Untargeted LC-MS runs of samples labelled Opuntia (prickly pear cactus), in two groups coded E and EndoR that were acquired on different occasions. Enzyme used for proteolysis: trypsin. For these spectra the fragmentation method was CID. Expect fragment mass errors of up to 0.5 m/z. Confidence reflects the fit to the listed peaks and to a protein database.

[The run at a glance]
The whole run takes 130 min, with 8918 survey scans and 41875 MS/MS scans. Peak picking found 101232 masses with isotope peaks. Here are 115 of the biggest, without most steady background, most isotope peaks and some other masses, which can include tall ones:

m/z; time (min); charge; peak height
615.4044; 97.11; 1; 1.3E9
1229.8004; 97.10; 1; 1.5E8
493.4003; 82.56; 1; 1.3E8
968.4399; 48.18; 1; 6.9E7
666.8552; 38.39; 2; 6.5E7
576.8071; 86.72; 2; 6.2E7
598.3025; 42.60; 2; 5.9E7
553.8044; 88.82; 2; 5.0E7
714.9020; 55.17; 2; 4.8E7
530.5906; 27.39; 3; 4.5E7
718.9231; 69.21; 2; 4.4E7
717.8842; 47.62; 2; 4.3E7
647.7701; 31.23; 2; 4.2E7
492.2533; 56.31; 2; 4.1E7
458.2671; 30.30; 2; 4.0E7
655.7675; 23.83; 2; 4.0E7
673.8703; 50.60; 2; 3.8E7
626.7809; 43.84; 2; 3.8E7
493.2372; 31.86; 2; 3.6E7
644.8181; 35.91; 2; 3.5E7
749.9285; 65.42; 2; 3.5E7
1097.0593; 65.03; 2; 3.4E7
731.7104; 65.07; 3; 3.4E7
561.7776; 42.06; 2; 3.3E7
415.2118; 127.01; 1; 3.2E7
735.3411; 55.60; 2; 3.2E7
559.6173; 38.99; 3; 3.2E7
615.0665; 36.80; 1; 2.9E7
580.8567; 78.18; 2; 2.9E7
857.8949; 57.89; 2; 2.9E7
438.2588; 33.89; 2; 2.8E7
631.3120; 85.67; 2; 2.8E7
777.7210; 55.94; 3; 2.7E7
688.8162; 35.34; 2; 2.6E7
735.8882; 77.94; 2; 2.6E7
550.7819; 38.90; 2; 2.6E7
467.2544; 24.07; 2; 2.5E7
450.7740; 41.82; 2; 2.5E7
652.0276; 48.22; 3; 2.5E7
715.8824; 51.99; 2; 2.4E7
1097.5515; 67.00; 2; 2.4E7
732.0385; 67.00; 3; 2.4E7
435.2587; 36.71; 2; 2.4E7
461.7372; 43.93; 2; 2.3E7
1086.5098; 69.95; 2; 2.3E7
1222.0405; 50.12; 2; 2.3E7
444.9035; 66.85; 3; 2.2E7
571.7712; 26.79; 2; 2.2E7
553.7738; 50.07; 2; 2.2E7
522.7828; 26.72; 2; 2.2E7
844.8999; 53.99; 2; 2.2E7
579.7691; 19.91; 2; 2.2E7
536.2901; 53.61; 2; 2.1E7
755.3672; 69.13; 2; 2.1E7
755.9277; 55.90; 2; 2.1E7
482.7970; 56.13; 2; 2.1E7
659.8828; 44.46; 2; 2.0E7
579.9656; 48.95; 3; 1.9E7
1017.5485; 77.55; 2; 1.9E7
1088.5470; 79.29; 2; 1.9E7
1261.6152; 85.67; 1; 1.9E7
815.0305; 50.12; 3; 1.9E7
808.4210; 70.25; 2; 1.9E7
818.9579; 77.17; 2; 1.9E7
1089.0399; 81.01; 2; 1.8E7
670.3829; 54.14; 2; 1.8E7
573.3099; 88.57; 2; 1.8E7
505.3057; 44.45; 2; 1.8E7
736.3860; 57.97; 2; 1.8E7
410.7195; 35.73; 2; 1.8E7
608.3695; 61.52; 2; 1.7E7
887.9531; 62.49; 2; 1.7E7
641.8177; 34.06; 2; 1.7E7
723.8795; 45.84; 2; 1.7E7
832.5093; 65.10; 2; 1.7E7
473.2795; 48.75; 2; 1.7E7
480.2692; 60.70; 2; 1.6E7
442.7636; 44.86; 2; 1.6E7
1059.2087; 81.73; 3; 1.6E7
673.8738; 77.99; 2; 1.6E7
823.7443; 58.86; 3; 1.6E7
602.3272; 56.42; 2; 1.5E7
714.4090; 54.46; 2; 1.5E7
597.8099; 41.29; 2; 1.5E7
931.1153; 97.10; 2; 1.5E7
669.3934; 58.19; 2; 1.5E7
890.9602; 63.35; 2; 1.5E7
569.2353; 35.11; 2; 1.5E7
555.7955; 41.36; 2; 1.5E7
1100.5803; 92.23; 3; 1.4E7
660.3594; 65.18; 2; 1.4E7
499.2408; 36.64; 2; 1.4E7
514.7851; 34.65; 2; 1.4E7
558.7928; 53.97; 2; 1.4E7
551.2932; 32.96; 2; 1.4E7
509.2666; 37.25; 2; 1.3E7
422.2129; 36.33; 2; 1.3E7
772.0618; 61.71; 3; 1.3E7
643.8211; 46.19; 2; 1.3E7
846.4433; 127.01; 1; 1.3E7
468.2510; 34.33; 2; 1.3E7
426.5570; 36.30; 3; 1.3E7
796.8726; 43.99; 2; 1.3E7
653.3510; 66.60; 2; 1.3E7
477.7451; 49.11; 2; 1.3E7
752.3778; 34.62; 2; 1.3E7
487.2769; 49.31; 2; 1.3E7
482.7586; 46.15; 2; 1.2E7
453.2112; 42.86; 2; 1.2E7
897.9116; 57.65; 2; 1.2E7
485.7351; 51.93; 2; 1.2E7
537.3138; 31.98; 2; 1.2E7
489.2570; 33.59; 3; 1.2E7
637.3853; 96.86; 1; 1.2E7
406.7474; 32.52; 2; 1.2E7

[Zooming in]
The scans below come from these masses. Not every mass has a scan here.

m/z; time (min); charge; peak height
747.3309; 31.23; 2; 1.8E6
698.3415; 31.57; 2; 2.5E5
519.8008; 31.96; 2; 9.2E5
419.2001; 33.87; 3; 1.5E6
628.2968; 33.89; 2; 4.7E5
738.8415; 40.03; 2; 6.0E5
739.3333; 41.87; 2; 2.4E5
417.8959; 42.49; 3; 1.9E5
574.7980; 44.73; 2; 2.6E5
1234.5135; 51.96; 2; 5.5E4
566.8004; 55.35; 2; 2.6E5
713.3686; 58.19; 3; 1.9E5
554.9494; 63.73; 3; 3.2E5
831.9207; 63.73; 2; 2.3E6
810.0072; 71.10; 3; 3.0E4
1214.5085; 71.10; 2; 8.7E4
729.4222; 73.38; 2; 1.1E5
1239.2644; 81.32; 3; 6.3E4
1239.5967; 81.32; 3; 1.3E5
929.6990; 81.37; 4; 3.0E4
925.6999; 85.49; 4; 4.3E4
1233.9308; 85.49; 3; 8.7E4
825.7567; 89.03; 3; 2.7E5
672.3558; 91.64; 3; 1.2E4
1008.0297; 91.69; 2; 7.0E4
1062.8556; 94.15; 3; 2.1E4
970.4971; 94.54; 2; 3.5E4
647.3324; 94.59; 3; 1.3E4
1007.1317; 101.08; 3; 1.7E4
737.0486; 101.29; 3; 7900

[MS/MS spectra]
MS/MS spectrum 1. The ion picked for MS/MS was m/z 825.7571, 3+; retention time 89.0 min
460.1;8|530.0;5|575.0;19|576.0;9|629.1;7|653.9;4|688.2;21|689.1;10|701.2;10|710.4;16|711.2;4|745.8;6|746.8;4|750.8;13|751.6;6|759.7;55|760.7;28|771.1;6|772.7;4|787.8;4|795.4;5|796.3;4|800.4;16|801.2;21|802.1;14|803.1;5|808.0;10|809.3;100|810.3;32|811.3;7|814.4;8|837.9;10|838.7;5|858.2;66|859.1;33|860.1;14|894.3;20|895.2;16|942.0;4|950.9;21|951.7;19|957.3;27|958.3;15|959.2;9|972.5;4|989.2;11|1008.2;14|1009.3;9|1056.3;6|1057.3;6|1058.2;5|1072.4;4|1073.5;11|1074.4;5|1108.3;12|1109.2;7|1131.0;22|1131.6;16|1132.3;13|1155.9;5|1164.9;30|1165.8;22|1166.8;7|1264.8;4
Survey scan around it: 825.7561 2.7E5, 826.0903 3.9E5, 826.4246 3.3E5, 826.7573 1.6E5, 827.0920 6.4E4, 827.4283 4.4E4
Fragment assignments: [(460.1, "y4"), (575.0, "y5 +D"), (688.2, "y6 +I"), (801.2, "y7 +I"), (858.2, "y8 +G"), (957.3, "y9 +V"), (989.2, "b9"), (710.4, "b13^2"), (759.7, "b14^2 +V"), (809.3, "b15^2 +V"), (837.9, "b16^2 +G"), (894.3, "b17^2 +I"), (950.9, "b18^2 +I"), (1008.2, "b19^2 +D"), (1108.3, "b21^2 +EA"), (701.2, "b13-H2O^2"), (750.8, "b14-H2O^2"), (800.4, "b15-H2O^2"), (1155.9, "b22-H2O^2"), (576.0, "y5 isotope"), (689.1, "y6 isotope"), (802.1, "y7 isotope"), (859.1, "y8 isotope"), (958.3, "y9 isotope")]
Ranked matches:
1. EAM[Oxidation]DKGELVSDDLVVGIIDEALK: 99%

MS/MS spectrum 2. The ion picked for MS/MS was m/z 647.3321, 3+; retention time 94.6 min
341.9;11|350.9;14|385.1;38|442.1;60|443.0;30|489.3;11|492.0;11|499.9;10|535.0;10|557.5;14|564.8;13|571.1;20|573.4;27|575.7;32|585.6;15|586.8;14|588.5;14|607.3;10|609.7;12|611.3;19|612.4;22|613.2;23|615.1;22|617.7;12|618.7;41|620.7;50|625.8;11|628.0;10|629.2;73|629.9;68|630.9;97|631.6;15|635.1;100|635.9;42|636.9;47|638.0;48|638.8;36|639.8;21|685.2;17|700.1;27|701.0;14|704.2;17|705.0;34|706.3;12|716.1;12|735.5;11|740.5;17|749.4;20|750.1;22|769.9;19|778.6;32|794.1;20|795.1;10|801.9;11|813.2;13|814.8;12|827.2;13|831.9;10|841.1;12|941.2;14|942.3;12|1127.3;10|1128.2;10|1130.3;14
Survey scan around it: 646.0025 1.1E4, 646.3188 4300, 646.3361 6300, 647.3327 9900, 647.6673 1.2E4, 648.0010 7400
Fragment assignments: [(385.1, "y3 +PLR"), (442.1, "y4 +G"), (571.1, "y5 +E"), (700.1, "y6 +E"), (813.2, "y7 +I"), (341.9, "b3 +LLD"), (941.2, "b8"), (1127.3, "b10 +GE"), (620.7, "b11^2 +I"), (685.2, "b12^2 +E"), (750.1, "b13^2 +E"), (778.6, "b14^2 +G"), (827.2, "b15^2 +P"), (499.9, "y9^2 or b9^2"), (701.0, "y6 isotope")]
Ranked matches:
1. LLDFFSAFGEIEEGPLR: 99%

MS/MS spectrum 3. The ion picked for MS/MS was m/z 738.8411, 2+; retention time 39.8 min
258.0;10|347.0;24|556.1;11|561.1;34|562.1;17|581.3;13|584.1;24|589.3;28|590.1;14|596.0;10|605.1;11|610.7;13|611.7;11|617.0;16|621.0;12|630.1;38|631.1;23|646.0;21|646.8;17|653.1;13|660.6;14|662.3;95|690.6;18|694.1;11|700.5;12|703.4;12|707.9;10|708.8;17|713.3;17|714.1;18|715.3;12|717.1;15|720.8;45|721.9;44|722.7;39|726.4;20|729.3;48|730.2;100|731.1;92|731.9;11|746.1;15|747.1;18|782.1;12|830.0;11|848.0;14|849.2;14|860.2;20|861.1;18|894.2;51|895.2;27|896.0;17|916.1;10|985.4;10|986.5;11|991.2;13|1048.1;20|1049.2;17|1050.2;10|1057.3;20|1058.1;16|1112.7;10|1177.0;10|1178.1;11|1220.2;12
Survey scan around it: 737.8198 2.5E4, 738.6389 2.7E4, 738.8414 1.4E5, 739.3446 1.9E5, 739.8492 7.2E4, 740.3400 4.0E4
Fragment assignments: [(347.0, "y3 +DGR"), (561.1, "y5 +TL"), (746.1, "y7 +GQ"), (860.2, "y8 +N"), (991.2, "y9 +M"), (589.3, "y11^2 +EG"), (617.0, "b6"), (916.1, "b9 +NGQ"), (714.1, "b7-NH3"), (562.1, "y5 isotope")]
Ranked matches:
1. DAIEGMNGQTLDGR: 99%

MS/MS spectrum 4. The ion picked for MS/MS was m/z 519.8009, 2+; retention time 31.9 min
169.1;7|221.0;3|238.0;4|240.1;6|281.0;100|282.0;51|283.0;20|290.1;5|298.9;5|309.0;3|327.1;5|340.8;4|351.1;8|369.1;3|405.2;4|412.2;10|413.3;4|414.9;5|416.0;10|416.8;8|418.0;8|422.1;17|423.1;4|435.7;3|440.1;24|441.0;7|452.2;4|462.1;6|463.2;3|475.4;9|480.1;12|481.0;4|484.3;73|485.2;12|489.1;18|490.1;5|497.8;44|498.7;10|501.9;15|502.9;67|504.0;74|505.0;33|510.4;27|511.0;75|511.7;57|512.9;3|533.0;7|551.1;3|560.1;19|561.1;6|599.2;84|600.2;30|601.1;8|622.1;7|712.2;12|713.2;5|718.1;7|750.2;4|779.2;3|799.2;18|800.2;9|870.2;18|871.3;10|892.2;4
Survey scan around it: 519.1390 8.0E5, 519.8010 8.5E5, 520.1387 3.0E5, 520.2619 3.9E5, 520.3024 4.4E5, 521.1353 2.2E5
Fragment assignments: [(501.9, "y4"), (599.2, "y5 +P"), (712.2, "y6 +L"), (799.2, "y7 +S"), (870.2, "y8 +A"), (484.3, "y9^2 +P"), (169.1, "b2 +AP"), (240.1, "b3 +A"), (327.1, "b4 +S"), (440.1, "b5 +L"), (779.2, "b8 +PNQ"), (892.2, "b9 +L"), (309.0, "b4-H2O"), (422.1, "b5-H2O"), (298.9, "a4"), (511.0, "precursor-H2O^2"), (423.1, "b5-H2O isotope"), (441.0, "b5 isotope"), (600.2, "y5 isotope"), (713.2, "y6 isotope"), (800.2, "y7 isotope"), (871.3, "y8 isotope")]
Ranked matches:
1. APASLPNQLK: 99%

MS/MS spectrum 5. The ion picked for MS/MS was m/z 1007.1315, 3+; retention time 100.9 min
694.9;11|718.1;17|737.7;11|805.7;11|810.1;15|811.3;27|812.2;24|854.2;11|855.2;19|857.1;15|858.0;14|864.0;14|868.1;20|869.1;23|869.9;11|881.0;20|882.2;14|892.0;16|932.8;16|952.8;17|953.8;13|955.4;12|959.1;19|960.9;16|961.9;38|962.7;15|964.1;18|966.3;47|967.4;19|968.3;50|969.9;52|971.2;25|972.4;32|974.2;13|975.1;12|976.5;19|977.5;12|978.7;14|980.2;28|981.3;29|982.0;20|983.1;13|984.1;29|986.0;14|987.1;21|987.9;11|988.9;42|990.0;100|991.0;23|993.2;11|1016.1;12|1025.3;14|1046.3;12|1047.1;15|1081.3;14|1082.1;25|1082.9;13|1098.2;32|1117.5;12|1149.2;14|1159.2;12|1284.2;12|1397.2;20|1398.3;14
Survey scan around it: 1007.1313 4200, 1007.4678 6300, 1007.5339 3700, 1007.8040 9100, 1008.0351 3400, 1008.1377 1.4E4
Fragment assignments: [(694.9, "y5"), (810.1, "y6 +D"), (881.0, "y7 +A"), (868.1, "y15^2"), (961.9, "y16^2 +W"), (1025.3, "y17^2 +Q"), (1117.5, "y19^2 +AI"), (857.1, "b8"), (1098.2, "b10 +IQ"), (1284.2, "b11 +W"), (969.9, "b17^2"), (1081.3, "y9 or b10-NH3")]
Ranked matches:
1. IEDAIDEAIQWLDANQLAEADEFEDR: 90%

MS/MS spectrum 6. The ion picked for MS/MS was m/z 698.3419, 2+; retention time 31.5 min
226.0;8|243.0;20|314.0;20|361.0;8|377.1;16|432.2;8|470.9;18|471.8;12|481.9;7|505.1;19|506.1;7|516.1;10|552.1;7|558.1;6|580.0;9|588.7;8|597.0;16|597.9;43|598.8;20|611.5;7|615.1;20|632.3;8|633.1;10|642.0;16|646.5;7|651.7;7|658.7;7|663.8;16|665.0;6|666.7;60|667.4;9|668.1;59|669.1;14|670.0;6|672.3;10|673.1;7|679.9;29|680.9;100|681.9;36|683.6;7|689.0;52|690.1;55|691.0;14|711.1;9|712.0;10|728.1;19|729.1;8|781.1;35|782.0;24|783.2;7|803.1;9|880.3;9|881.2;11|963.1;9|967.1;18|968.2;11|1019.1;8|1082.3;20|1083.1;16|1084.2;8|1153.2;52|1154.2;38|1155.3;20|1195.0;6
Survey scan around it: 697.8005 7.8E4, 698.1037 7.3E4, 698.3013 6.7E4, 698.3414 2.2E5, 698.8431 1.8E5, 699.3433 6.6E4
Fragment assignments: [(377.1, "y3 +TEK"), (505.1, "y4 +Q"), (668.1, "y5 +Y"), (781.1, "y6 +I"), (880.3, "y7 +V"), (967.1, "y8 +S"), (1082.3, "y9 +D"), (1153.2, "y10 +A"), (243.0, "b2 +NQ"), (314.0, "b3 +A"), (516.1, "b5 +DS"), (615.1, "b6 +V"), (728.1, "b7 +I"), (1019.1, "b9 +YQ"), (632.3, "y11-H2O^2"), (226.0, "b2-NH3"), (597.0, "b6-H2O"), (597.9, "b6-NH3"), (711.1, "b7-NH3"), (689.0, "precursor-H2O^2"), (690.1, "precursor-NH3^2"), (506.1, "y4 isotope"), (598.8, "b6-NH3 isotope"), (669.1, "y5 isotope"), (729.1, "b7 isotope"), (968.2, "y8 isotope"), (1083.1, "y9 isotope"), (1154.2, "y10 isotope")]
Ranked matches:
1. NQADSVIYQTEK: 99%

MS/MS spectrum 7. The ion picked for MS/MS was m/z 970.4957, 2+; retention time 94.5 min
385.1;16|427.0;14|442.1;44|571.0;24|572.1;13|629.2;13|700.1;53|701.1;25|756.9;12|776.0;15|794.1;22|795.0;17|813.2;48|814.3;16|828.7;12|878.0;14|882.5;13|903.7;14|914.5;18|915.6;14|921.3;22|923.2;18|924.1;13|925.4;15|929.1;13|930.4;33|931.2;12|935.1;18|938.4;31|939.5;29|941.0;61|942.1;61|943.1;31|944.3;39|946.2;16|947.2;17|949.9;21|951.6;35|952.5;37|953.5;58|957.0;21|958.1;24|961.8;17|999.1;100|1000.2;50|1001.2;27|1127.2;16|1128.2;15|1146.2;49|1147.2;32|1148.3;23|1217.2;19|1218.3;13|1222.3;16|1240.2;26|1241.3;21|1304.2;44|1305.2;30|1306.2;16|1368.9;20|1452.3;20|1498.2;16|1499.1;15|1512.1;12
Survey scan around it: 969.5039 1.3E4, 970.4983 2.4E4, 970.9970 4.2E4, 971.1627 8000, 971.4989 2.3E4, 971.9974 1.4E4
The same neutral mass as scan 2, in a different charge state and at about the same time. The peaks in common include scan 2's b8, b10, y3, y4, y5, y6 and y7.
Fragment assignments: [(385.1, "y3 +PLR"), (442.1, "y4 +G"), (571.0, "y5 +E"), (700.1, "y6 +E"), (813.2, "y7 +I"), (942.1, "y8 +E"), (999.1, "y9 +G"), (1146.2, "y10 +F"), (1217.2, "y11 +A"), (1304.2, "y12 +S"), (794.1, "b7"), (941.0, "b8 +F"), (1127.2, "b10 +GE"), (1240.2, "b11 +I"), (1498.2, "b13 +EE"), (776.0, "b7-H2O"), (923.2, "b8-H2O"), (1222.3, "b11-H2O"), (701.1, "y6 isotope"), (814.3, "y7 isotope"), (924.1, "b8-H2O isotope"), (943.1, "y8 isotope"), (1000.2, "y9 isotope"), (1147.2, "y10 isotope"), (1218.3, "y11 isotope"), (1241.3, "b11 isotope"), (1305.2, "y12 isotope"), (1499.1, "b13 isotope")]
Ranked matches:
1. LLDFFSAFGEIEEGPLR: 99%

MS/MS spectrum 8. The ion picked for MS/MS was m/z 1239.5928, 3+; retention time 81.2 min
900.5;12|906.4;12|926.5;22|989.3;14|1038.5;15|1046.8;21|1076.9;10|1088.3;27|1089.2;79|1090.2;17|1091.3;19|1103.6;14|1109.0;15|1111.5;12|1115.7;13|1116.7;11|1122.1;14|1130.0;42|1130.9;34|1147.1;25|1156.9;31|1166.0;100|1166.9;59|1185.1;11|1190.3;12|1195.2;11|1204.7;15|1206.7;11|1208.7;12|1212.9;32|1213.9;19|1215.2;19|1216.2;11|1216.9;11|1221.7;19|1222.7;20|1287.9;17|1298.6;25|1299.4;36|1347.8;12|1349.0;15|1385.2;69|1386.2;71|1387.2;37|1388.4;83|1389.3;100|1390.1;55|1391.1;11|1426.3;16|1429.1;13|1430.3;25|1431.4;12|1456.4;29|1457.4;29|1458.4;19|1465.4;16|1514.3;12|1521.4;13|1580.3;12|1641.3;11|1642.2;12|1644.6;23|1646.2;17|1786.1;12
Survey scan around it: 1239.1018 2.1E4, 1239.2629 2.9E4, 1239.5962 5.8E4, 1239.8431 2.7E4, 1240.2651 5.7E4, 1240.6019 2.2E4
Fragment assignments: [(1385.2, "y12"), (1456.4, "y13 +A"), (1195.2, "y21^2"), (1465.4, "y26^2"), (1426.3, "b13"), (900.5, "b16^2 +DEE"), (1038.5, "b18^2 +YL"), (1215.2, "b22^2"), (1786.1, "b32^2"), (1088.3, "y9 or y19^2"), (1457.4, "y13 isotope")]
Ranked matches:
1. VM[Oxidation]TILDVLSN[Deamidated]HSVDEEYLGQAPEASWEEEPAIK: 50%
2. VM[Oxidation]TILDVLSNHSVDEEYLGQAPEASWEEEPAIK selected as M+1: 5%

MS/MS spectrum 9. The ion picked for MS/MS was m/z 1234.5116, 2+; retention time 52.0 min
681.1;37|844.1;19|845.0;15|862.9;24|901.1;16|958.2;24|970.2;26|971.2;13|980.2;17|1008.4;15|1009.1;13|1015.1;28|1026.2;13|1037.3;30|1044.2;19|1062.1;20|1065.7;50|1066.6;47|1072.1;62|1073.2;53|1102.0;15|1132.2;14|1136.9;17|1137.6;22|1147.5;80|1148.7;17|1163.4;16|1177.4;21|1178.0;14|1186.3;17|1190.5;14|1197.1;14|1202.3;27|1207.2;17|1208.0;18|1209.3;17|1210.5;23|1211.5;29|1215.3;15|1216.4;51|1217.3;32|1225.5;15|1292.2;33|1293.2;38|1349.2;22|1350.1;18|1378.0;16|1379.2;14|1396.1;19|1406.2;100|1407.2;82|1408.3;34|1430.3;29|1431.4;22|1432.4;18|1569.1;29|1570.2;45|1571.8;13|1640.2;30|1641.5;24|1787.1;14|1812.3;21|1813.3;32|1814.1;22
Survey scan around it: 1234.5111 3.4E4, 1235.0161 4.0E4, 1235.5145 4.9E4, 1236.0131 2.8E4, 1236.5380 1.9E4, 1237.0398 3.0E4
Fragment assignments: [(681.1, "y7"), (844.1, "y8 +Y"), (901.1, "y9 +G"), (958.2, "y10 +G"), (1015.1, "y11 +G"), (1072.1, "y12 +G"), (1292.2, "y14 +GY"), (1349.2, "y15 +G"), (1406.2, "y16 +G"), (1812.3, "y20"), (980.2, "y21^2 +F"), (1037.3, "y23^2 +GG"), (1065.7, "y24^2 +G"), (1147.5, "y25^2 +Y"), (1062.1, "b11"), (1396.1, "b15"), (1044.2, "b11-H2O"), (1225.5, "precursor-H2O^2"), (1073.2, "y12 isotope"), (1350.1, "y15 isotope"), (1407.2, "y16 isotope")]
Ranked matches:
1. SSYGGGFGDAYGGGYGGGGYGGAASYR: 99%

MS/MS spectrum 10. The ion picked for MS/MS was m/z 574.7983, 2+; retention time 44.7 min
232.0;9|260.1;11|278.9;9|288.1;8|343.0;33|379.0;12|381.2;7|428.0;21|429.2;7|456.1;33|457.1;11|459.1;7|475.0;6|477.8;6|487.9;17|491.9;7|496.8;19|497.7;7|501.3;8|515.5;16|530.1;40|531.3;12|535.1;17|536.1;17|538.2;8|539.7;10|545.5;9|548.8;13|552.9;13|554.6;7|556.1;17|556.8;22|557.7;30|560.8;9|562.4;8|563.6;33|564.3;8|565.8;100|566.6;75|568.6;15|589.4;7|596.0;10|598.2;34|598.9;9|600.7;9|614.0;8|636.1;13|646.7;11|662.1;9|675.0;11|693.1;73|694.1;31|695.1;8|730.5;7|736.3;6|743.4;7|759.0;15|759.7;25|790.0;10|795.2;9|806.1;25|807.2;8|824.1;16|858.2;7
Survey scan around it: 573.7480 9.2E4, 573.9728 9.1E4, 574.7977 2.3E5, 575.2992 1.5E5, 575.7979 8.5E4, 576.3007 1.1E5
Fragment assignments: [(232.0, "y2 +GR"), (379.0, "y3 +M[Oxidation]"), (535.1, "y5 +GV"), (636.1, "y6 +T"), (693.1, "y7 +G"), (806.1, "y8 +I"), (496.8, "y9^2 +W"), (343.0, "b3 +VGW"), (456.1, "b4 +I"), (565.8, "precursor-H2O^2"), (457.1, "b4 isotope"), (694.1, "y7 isotope"), (807.2, "y8 isotope")]
Ranked matches:
1. VGWIGTGVM[Oxidation]GR: 99%

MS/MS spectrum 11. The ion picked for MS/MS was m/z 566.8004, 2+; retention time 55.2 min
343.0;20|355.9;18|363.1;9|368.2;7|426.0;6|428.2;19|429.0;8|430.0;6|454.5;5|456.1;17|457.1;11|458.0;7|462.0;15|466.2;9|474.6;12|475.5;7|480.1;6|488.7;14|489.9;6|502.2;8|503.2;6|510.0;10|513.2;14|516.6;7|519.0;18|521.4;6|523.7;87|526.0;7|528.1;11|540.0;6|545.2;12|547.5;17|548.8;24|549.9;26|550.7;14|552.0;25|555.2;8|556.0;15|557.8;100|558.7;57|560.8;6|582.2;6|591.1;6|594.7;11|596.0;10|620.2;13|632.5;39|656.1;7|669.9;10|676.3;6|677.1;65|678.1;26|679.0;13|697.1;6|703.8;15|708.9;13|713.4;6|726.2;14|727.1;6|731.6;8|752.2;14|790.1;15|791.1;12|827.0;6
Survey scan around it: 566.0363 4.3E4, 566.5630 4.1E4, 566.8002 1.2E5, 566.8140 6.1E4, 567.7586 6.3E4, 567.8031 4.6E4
Against scan 10, the neutral mass is about 16.00 Da lighter. Recurring here: that scan's b3 and b4. Shifted by that mass: scan 10's y3 to 363.1, y5 to 519.0, y6 to 620.2, y7 to 677.1, y8 to 790.1.
Fragment assignments: [(363.1, "y3 +MGR"), (462.0, "y4 +V"), (519.0, "y5 +G"), (620.2, "y6 +T"), (677.1, "y7 +G"), (790.1, "y8 +I"), (488.7, "y9^2 +W"), (343.0, "b3 +VGW"), (456.1, "b4 +I"), (513.2, "b5 +G"), (752.2, "b8-H2O"), (428.2, "a4"), (557.8, "precursor-H2O^2"), (678.1, "y7 isotope")]
Ranked matches:
1. VGWIGTGVMGR: 99%

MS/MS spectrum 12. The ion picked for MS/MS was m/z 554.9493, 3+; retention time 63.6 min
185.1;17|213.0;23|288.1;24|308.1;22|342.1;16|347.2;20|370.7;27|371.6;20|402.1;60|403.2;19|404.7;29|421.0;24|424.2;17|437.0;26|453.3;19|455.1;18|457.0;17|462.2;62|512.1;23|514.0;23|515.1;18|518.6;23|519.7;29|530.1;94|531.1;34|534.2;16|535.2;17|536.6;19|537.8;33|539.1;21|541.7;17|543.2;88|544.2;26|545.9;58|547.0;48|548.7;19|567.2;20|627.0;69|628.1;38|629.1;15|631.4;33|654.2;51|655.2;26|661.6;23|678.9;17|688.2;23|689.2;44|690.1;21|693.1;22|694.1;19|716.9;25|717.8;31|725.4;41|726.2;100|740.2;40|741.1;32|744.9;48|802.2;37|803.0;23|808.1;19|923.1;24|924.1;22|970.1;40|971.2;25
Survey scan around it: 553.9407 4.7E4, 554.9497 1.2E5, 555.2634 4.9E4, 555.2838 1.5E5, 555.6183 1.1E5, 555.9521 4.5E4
Fragment assignments: [(288.1, "y2 +LR"), (402.1, "y3 +N"), (530.1, "y4 +Q"), (693.1, "y5 +Y"), (347.2, "y5^2"), (808.1, "y6 +D"), (404.7, "y6^2"), (462.2, "y7^2 +D"), (518.6, "y8^2 +L"), (661.6, "y11^2 +GDL"), (726.2, "y12^2 +E"), (213.0, "b2 +VI"), (342.1, "b3 +E"), (514.0, "b5 +GD"), (627.0, "b6 +L"), (740.2, "b7 +L"), (370.7, "b7^2"), (567.2, "b10^2 +DDY"), (631.4, "b11^2 +Q"), (688.2, "b12^2 +N"), (744.9, "b13^2 +L"), (512.1, "y4-H2O"), (548.7, "precursor-H2O^3"), (403.2, "y3 isotope"), (531.1, "y4 isotope"), (628.1, "b6 isotope")]
Ranked matches:
1. VIEGDLLDDYQNLR: 99%

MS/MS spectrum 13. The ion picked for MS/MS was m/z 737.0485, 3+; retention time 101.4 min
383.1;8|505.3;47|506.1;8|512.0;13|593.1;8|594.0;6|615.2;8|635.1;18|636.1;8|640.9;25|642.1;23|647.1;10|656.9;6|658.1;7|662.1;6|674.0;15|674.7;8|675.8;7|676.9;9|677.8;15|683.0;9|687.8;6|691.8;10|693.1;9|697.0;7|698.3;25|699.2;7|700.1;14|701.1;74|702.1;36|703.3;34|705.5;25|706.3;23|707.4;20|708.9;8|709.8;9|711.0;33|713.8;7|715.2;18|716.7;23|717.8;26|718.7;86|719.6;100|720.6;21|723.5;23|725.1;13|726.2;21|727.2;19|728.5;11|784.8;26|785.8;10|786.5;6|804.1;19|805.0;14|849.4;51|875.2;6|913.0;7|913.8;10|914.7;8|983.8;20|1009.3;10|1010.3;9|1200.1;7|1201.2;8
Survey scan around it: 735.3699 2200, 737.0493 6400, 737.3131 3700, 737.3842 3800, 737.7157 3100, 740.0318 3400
Fragment assignments: [(505.3, "y9^2"), (784.8, "y14^2"), (849.4, "y15^2 +E"), (913.8, "y16^2 +E"), (383.1, "b4"), (983.8, "b18^2"), (786.5, "b7-H2O")]
Ranked matches:
1. [Gln->pyro-Glu]-QSIAEEYPGLEPVLDDLLPK: 90%

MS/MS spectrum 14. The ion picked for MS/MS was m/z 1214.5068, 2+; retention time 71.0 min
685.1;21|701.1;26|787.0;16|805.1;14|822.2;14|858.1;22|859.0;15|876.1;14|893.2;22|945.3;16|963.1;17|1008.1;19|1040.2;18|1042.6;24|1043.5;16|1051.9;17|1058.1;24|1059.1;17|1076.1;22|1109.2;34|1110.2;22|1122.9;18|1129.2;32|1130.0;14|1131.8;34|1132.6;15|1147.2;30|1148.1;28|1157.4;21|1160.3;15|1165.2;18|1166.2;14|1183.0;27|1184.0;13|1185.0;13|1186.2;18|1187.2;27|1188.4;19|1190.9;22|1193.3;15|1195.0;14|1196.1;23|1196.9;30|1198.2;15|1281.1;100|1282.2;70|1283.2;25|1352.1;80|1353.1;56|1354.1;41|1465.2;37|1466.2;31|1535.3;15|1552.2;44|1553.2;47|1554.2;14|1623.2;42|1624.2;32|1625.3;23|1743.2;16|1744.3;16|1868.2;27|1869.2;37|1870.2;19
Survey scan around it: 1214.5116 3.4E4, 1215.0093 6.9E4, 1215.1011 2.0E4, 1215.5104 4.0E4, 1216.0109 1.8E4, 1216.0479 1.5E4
Fragment assignments: [(685.1, "y5"), (822.2, "y6 +H"), (893.2, "y7 +A"), (1008.1, "y8 +D"), (1109.2, "y9 +T"), (1281.1, "y11 +GD"), (1352.1, "y12 +A"), (1465.2, "y13 +L"), (1552.2, "y14 +S"), (1623.2, "y15 +A"), (805.1, "b8"), (876.1, "b9 +A"), (963.1, "b10 +S"), (1076.1, "b11 +L"), (1147.2, "b12 +A"), (1535.3, "b16"), (1743.2, "b18 +AH"), (1131.8, "b22^2"), (787.0, "b8-H2O"), (858.1, "b9-H2O"), (1058.1, "b11-H2O"), (1129.2, "b12-H2O"), (1186.2, "b13-H2O"), (859.0, "b9-H2O isotope"), (1059.1, "b11-H2O isotope"), (1110.2, "y9 isotope"), (1130.0, "b12-H2O isotope"), (1282.2, "y11 isotope"), (1353.1, "y12 isotope"), (1466.2, "y13 isotope"), (1553.2, "y14 isotope"), (1624.2, "y15 isotope"), (1744.3, "b18 isotope")]
Ranked matches:
1. SEDEVGGMASLAGDTDAHPYVC[Carbamidomethyl]F: 99%

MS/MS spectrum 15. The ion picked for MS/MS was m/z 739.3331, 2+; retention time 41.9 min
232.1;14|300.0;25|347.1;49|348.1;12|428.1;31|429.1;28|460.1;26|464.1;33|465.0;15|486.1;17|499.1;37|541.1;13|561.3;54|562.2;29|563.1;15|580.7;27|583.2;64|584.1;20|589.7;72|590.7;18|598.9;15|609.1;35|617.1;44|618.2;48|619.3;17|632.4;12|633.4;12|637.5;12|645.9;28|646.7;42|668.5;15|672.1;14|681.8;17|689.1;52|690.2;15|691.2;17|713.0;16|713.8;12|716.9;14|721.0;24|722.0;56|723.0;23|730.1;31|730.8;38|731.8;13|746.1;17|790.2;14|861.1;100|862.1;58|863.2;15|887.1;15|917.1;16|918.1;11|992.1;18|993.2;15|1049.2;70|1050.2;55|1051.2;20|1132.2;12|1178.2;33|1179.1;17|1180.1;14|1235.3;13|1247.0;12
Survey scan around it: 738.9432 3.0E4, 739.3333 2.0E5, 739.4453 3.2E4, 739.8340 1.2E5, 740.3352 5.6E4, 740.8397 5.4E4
Relative to scan 3, this peptide measures about 0.98 Da heavier. Shared peaks include scan 3's b6, y3, y5, y7 and y11^2.
Fragment assignments: [(232.1, "y2 +GR"), (347.1, "y3 +D"), (460.1, "y4 +L"), (561.3, "y5 +T"), (689.1, "y6 +Q"), (746.1, "y7 +G"), (861.1, "y8 +N[Deamidated]"), (992.1, "y9 +M"), (1049.2, "y10 +G"), (1178.2, "y11 +E"), (589.7, "y11^2"), (681.8, "y13^2 +AI"), (300.0, "b3 +DAI"), (486.1, "b5 +EG"), (617.1, "b6 +M"), (917.1, "b9 +N[Deamidated]GQ"), (730.1, "precursor-H2O^2"), (690.2, "y6 isotope"), (862.1, "y8 isotope"), (918.1, "b9 isotope"), (1050.2, "y10 isotope"), (1179.1, "y11 isotope")]
Ranked matches:
1. DAIEGMN[Deamidated]GQTLDGR: 85%
2. DAIEGMNGQ[Deamidated]TLDGR: 10%

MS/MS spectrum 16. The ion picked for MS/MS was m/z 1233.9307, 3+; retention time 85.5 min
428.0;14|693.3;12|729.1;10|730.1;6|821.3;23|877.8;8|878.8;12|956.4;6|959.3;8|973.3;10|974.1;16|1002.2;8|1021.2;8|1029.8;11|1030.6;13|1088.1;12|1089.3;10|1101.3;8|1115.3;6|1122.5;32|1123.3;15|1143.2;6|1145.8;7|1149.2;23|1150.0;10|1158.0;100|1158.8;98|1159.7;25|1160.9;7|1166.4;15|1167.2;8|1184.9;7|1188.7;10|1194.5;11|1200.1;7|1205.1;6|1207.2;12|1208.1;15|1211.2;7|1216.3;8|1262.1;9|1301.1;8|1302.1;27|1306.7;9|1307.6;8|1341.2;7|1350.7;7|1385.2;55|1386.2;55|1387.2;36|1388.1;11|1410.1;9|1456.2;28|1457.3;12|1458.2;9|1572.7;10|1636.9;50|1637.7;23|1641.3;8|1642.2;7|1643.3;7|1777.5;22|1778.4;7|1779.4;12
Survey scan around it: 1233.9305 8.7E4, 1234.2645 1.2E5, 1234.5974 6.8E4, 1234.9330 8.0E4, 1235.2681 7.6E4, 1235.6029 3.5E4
Fragment assignments: [(428.0, "y4"), (1385.2, "y12"), (693.3, "y12^2"), (821.3, "y15^2 +GQA"), (877.8, "y16^2 +L"), (959.3, "y17^2 +Y"), (1145.8, "y20^2 +DEE"), (973.3, "b17^2"), (1029.8, "b18^2 +L"), (1122.5, "b20^2 +GQ"), (1158.0, "b21^2 +A"), (1306.7, "b24^2 +PEA"), (1636.9, "b29^2"), (1777.5, "b32^2 +PAI"), (1262.1, "b23-H2O^2"), (1088.1, "y9 or y19^2"), (1386.2, "y12 isotope")]
Ranked matches:
1. VMTILDVLSNHSVDEEYLGQAPEASWEEEPAIK: 90%

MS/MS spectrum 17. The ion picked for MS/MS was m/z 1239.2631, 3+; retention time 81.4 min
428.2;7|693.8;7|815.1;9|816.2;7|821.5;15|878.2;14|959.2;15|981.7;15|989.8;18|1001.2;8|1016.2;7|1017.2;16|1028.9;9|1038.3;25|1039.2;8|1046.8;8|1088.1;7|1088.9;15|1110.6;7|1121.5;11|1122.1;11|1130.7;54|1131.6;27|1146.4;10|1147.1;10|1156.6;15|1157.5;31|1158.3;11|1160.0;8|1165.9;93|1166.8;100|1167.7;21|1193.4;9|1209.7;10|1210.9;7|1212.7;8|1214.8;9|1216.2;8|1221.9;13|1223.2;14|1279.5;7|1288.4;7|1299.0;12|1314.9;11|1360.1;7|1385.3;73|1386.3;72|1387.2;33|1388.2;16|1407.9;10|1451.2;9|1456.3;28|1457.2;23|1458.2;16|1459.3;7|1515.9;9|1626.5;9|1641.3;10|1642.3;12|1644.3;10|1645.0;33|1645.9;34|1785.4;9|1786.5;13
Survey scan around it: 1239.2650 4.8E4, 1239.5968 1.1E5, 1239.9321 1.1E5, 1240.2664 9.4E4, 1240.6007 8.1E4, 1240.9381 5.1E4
Compared with scan 16, the neutral mass is about 16.00 Da heavier. Recurring here: that scan's y4, y12, y16^2 and y17^2. Moved by the same mass, divided by the ion's charge: scan 16's b17^2 to 981.7, b18^2 to 1038.3, b20^2 to 1130.7, b21^2 to 1165.9, b24^2 to 1314.9.
Fragment assignments: [(428.2, "y4"), (815.1, "y7 +EEE"), (1001.2, "y8 +W"), (1288.4, "y11 +EAS"), (1385.3, "y12 +P"), (1456.3, "y13 +A"), (1641.3, "y15 +GQ"), (878.2, "y16^2 +L"), (959.2, "y17^2 +Y"), (1088.9, "y19^2 +EE"), (1146.4, "y20^2 +D"), (1407.9, "y25^2"), (981.7, "b17^2"), (1038.3, "b18^2 +L"), (1130.7, "b20^2 +GQ"), (1165.9, "b21^2 +A"), (1214.8, "b22^2 +P"), (1279.5, "b23^2 +E"), (1314.9, "b24^2 +A"), (1451.2, "b26^2 +SW"), (1515.9, "b27^2 +E"), (1645.0, "b29^2 +EE"), (1785.4, "b32^2 +PAI"), (1028.9, "b18-H2O^2"), (1121.5, "b20-H2O^2"), (1386.3, "y12 isotope"), (1457.2, "y13 isotope"), (1642.3, "y15 isotope")]
Ranked matches:
1. VM[Oxidation]TILDVLSNHSVDEEYLGQAPEASWEEEPAIK: 99%

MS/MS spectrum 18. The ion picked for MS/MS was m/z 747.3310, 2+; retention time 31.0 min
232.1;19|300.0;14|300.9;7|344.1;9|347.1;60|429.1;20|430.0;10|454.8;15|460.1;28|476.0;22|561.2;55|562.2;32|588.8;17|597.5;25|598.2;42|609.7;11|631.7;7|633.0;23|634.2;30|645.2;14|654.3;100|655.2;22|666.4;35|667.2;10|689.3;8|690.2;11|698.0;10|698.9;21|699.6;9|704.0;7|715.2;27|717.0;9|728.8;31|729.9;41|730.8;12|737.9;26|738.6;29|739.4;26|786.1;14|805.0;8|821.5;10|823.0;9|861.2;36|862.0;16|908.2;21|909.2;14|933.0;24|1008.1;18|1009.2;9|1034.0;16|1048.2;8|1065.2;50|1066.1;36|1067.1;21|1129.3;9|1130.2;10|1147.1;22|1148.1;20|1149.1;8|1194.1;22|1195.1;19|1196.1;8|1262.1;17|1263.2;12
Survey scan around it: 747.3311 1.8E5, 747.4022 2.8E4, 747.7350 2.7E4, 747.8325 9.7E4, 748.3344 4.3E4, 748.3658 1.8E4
Compared with scan 15, this peptide measures about 16.00 Da heavier. Shared peaks include that scan's b3, y2, y3, y4, y5, y6 and y8. Shifted by that mass: scan 15's b6 to 633.0, b9 to 933.0, y9 to 1008.1, y10 to 1065.2, y11 to 1194.1.
Fragment assignments: [(232.1, "y2 +GR"), (347.1, "y3 +D"), (460.1, "y4 +L"), (561.2, "y5 +T"), (689.3, "y6 +Q"), (861.2, "y8 +N[Deamidated]G"), (1008.1, "y9 +M[Oxidation]"), (1065.2, "y10 +G"), (1194.1, "y11 +E"), (598.2, "y11^2"), (654.3, "y12^2 +I"), (300.0, "b3 +DAI"), (429.1, "b4 +E"), (633.0, "b6 +GM[Oxidation]"), (805.0, "b8 +N[Deamidated]G"), (933.0, "b9 +Q"), (1034.0, "b10 +T"), (1147.1, "b11 +L"), (1048.2, "y10-NH3"), (1129.3, "b11-H2O"), (1130.2, "b11-NH3"), (737.9, "precursor-H2O^2"), (862.0, "y8 isotope"), (1009.2, "y9 isotope"), (1066.1, "y10 isotope"), (1195.1, "y11 isotope")]
Ranked matches:
1. DAIEGM[Oxidation]N[Deamidated]GQTLDGR: 95%

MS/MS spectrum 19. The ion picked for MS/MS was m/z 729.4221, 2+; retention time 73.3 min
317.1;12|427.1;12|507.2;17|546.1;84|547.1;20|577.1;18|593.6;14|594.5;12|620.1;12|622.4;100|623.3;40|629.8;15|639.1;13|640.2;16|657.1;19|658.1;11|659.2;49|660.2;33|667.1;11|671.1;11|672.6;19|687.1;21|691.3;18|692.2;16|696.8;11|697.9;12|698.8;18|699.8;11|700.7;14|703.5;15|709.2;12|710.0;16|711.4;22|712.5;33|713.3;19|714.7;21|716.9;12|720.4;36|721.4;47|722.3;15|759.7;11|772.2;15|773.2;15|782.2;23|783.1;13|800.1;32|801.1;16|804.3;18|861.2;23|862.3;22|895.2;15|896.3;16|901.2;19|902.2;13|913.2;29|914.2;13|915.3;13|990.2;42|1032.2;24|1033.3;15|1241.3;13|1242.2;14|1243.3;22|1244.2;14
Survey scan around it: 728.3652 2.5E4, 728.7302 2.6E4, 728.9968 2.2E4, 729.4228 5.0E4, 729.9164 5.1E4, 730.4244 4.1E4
Fragment assignments: [(507.2, "y4"), (620.1, "y5 +L"), (691.3, "y6 +A"), (804.3, "y7 +L"), (861.2, "y8 +G"), (990.2, "y9 +E"), (593.6, "y11^2 +PV"), (1243.3, "y12 +G"), (622.4, "y12^2"), (720.4, "precursor-H2O^2"), (1244.2, "y12 isotope")]
Ranked matches:
1. TIGPVEGLALNFVK: 98%

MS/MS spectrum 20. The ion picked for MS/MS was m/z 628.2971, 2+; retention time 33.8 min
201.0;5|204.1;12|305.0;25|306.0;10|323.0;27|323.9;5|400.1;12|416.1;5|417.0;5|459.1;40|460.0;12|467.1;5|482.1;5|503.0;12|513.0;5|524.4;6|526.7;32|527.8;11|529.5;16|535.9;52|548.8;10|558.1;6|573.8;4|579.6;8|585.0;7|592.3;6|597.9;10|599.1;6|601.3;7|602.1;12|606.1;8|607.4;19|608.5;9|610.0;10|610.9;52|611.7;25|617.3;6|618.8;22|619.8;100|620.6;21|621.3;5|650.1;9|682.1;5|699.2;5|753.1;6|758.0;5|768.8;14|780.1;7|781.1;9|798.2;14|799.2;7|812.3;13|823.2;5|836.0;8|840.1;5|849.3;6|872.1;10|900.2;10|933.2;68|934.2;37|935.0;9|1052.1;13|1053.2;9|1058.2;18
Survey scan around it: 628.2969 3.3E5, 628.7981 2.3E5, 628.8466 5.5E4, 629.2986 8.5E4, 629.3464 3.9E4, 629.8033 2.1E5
Fragment assignments: [(204.1, "y2 +GK"), (416.1, "y4 +PD"), (503.0, "y5 +S"), (650.1, "y6 +F"), (933.2, "y8 +PW"), (467.1, "y8^2"), (535.9, "y9^2 +H"), (323.0, "b3 +ANH"), (606.1, "b5 +PW"), (753.1, "b6 +F"), (840.1, "b7 +S"), (305.0, "b3-H2O"), (823.2, "b7-NH3"), (526.7, "b9^2 or y9-H2O^2"), (934.2, "y8 isotope")]
Ranked matches:
1. ANHPWFSPDGK: 99%

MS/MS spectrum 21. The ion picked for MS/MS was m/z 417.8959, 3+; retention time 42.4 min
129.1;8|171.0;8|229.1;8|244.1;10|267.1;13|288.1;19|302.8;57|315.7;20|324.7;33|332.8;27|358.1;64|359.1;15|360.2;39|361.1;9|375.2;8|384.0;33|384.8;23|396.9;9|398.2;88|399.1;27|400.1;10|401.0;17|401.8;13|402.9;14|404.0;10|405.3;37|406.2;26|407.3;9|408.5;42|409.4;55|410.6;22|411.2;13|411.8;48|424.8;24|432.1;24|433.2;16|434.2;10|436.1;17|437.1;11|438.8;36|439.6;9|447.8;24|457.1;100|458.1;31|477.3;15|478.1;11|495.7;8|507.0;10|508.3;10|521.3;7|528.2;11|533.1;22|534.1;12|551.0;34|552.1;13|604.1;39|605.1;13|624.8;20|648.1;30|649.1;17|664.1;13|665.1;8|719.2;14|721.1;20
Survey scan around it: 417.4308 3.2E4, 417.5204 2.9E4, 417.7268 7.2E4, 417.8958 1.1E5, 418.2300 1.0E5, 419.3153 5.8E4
Fragment assignments: [(244.1, "y2 +PK"), (358.1, "y3 +N"), (457.1, "y4 +V"), (229.1, "y4^2"), (604.1, "y5 +F"), (302.8, "y5^2"), (719.2, "y6 +D"), (360.2, "y6^2"), (432.1, "b4"), (533.1, "b5 +T"), (267.1, "b5^2"), (648.1, "b6 +D"), (324.7, "b6^2"), (398.2, "b7^2 +F"), (447.8, "b8^2 +V"), (438.8, "b8-H2O^2"), (411.8, "precursor-H2O^3"), (359.1, "y3 isotope"), (458.1, "y4 isotope"), (605.1, "y5 isotope"), (649.1, "b6 isotope")]
Ranked matches:
1. KFGVTDFVNPK: 99%

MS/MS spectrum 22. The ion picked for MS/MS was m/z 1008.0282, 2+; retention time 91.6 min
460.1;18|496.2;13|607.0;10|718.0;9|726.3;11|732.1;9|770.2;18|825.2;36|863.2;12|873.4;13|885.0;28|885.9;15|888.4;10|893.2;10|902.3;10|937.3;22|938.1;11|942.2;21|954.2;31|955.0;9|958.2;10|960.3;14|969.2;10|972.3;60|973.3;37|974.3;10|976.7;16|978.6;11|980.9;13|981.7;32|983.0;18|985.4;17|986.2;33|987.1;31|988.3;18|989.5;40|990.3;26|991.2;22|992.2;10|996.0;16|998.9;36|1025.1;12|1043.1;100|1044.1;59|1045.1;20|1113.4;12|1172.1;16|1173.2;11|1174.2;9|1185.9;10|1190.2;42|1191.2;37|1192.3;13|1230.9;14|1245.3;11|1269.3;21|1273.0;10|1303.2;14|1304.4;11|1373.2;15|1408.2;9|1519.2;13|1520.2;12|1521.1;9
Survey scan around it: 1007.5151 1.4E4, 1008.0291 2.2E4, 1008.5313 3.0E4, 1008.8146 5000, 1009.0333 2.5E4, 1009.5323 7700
Fragment assignments: [(460.1, "y4"), (607.0, "y5 +F"), (770.2, "y6 +Y"), (885.0, "y7 +D"), (986.2, "y8 +T"), (1043.1, "y9 +G"), (1190.2, "y10 +F"), (1303.2, "y11 +L"), (1519.2, "y13 +TD"), (496.2, "b5"), (825.2, "b8 +TDL"), (972.3, "b9 +F"), (1245.3, "b12 +GTD"), (969.2, "y8-NH3"), (1025.1, "y9-H2O"), (998.9, "precursor-H2O^2"), (885.9, "y7 isotope"), (973.3, "b9 isotope"), (1044.1, "y9 isotope"), (1191.2, "y10 isotope"), (1304.4, "y11 isotope"), (1520.2, "y13 isotope")]
Ranked matches:
1. IVALVTDLFGTDYFDVAR: 99%

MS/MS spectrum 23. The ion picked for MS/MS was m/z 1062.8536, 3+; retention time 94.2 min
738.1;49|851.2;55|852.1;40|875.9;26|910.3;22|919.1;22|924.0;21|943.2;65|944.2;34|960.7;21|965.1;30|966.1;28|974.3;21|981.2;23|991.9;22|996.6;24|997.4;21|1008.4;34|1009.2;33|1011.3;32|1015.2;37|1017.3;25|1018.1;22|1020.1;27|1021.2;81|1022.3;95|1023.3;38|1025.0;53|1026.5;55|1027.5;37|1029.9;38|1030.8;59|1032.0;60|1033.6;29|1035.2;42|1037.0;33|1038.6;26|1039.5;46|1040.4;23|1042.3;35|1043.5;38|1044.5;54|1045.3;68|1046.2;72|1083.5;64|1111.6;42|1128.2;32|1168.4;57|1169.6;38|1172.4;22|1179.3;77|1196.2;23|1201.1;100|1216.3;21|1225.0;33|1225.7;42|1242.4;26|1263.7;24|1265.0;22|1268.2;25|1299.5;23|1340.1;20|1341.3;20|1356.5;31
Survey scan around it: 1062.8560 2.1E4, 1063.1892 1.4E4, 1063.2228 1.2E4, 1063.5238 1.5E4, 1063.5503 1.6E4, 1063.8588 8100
Fragment assignments: [(738.1, "y6"), (851.2, "y7 +L"), (1021.2, "y9 +GI"), (924.0, "y17^2"), (981.2, "y18^2 +D"), (1029.9, "y19^2 +P"), (1111.6, "y20^2 +Y"), (1128.2, "b9"), (919.1, "b16^2"), (1083.5, "b19^2 +SQL"), (1168.4, "b21^2 +GI"), (1225.0, "b22^2 +L"), (1356.5, "b24^2 +FD"), (910.3, "b16-H2O^2"), (875.9, "b15^2 or y16^2")]
Ranked matches:
1. SVTYNREDYPDPEALSSQLGILFDDLTK: 90%

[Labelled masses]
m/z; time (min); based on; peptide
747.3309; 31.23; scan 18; DAIEGM[Oxidation]N[Deamidated]GQTLDGR
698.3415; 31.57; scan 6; NQADSVIYQTEK
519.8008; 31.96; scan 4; APASLPNQLK
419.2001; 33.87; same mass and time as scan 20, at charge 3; ANHPWFSPDGK
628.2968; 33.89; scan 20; ANHPWFSPDGK
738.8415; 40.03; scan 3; DAIEGMNGQTLDGR
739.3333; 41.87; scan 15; DAIEGMN[Deamidated]GQTLDGR (site uncertain)
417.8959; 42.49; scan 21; KFGVTDFVNPK
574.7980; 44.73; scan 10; VGWIGTGVM[Oxidation]GR
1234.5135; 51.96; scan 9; SSYGGGFGDAYGGGYGGGGYGGAASYR
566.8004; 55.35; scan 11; VGWIGTGVMGR
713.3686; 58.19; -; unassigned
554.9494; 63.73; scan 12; VIEGDLLDDYQNLR
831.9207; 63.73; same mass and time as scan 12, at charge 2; VIEGDLLDDYQNLR
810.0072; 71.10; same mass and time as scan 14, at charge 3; SEDEVGGMASLAGDTDAHPYVC[Carbamidomethyl]F
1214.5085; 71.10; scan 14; SEDEVGGMASLAGDTDAHPYVC[Carbamidomethyl]F
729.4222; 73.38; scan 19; TIGPVEGLALNFVK
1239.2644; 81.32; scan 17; VM[Oxidation]TILDVLSNHSVDEEYLGQAPEASWEEEPAIK
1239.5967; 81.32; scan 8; VM[Oxidation]TILDVLSN[Deamidated]HSVDEEYLGQAPEASWEEEPAIK (only a guess)
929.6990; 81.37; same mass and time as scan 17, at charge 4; VM[Oxidation]TILDVLSNHSVDEEYLGQAPEASWEEEPAIK
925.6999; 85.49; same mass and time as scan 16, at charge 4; VMTILDVLSNHSVDEEYLGQAPEASWEEEPAIK
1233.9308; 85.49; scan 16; VMTILDVLSNHSVDEEYLGQAPEASWEEEPAIK
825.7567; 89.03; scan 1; EAM[Oxidation]DKGELVSDDLVVGIIDEALK
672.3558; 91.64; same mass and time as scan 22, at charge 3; IVALVTDLFGTDYFDVAR
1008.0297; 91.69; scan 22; IVALVTDLFGTDYFDVAR
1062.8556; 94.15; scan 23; SVTYNREDYPDPEALSSQLGILFDDLTK
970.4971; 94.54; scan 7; LLDFFSAFGEIEEGPLR
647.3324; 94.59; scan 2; LLDFFSAFGEIEEGPLR
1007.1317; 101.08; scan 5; IEDAIDEAIQWLDANQLAEADEFEDR
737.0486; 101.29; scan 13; [Gln->pyro-Glu]-QSIAEEYPGLEPVLDDLLPK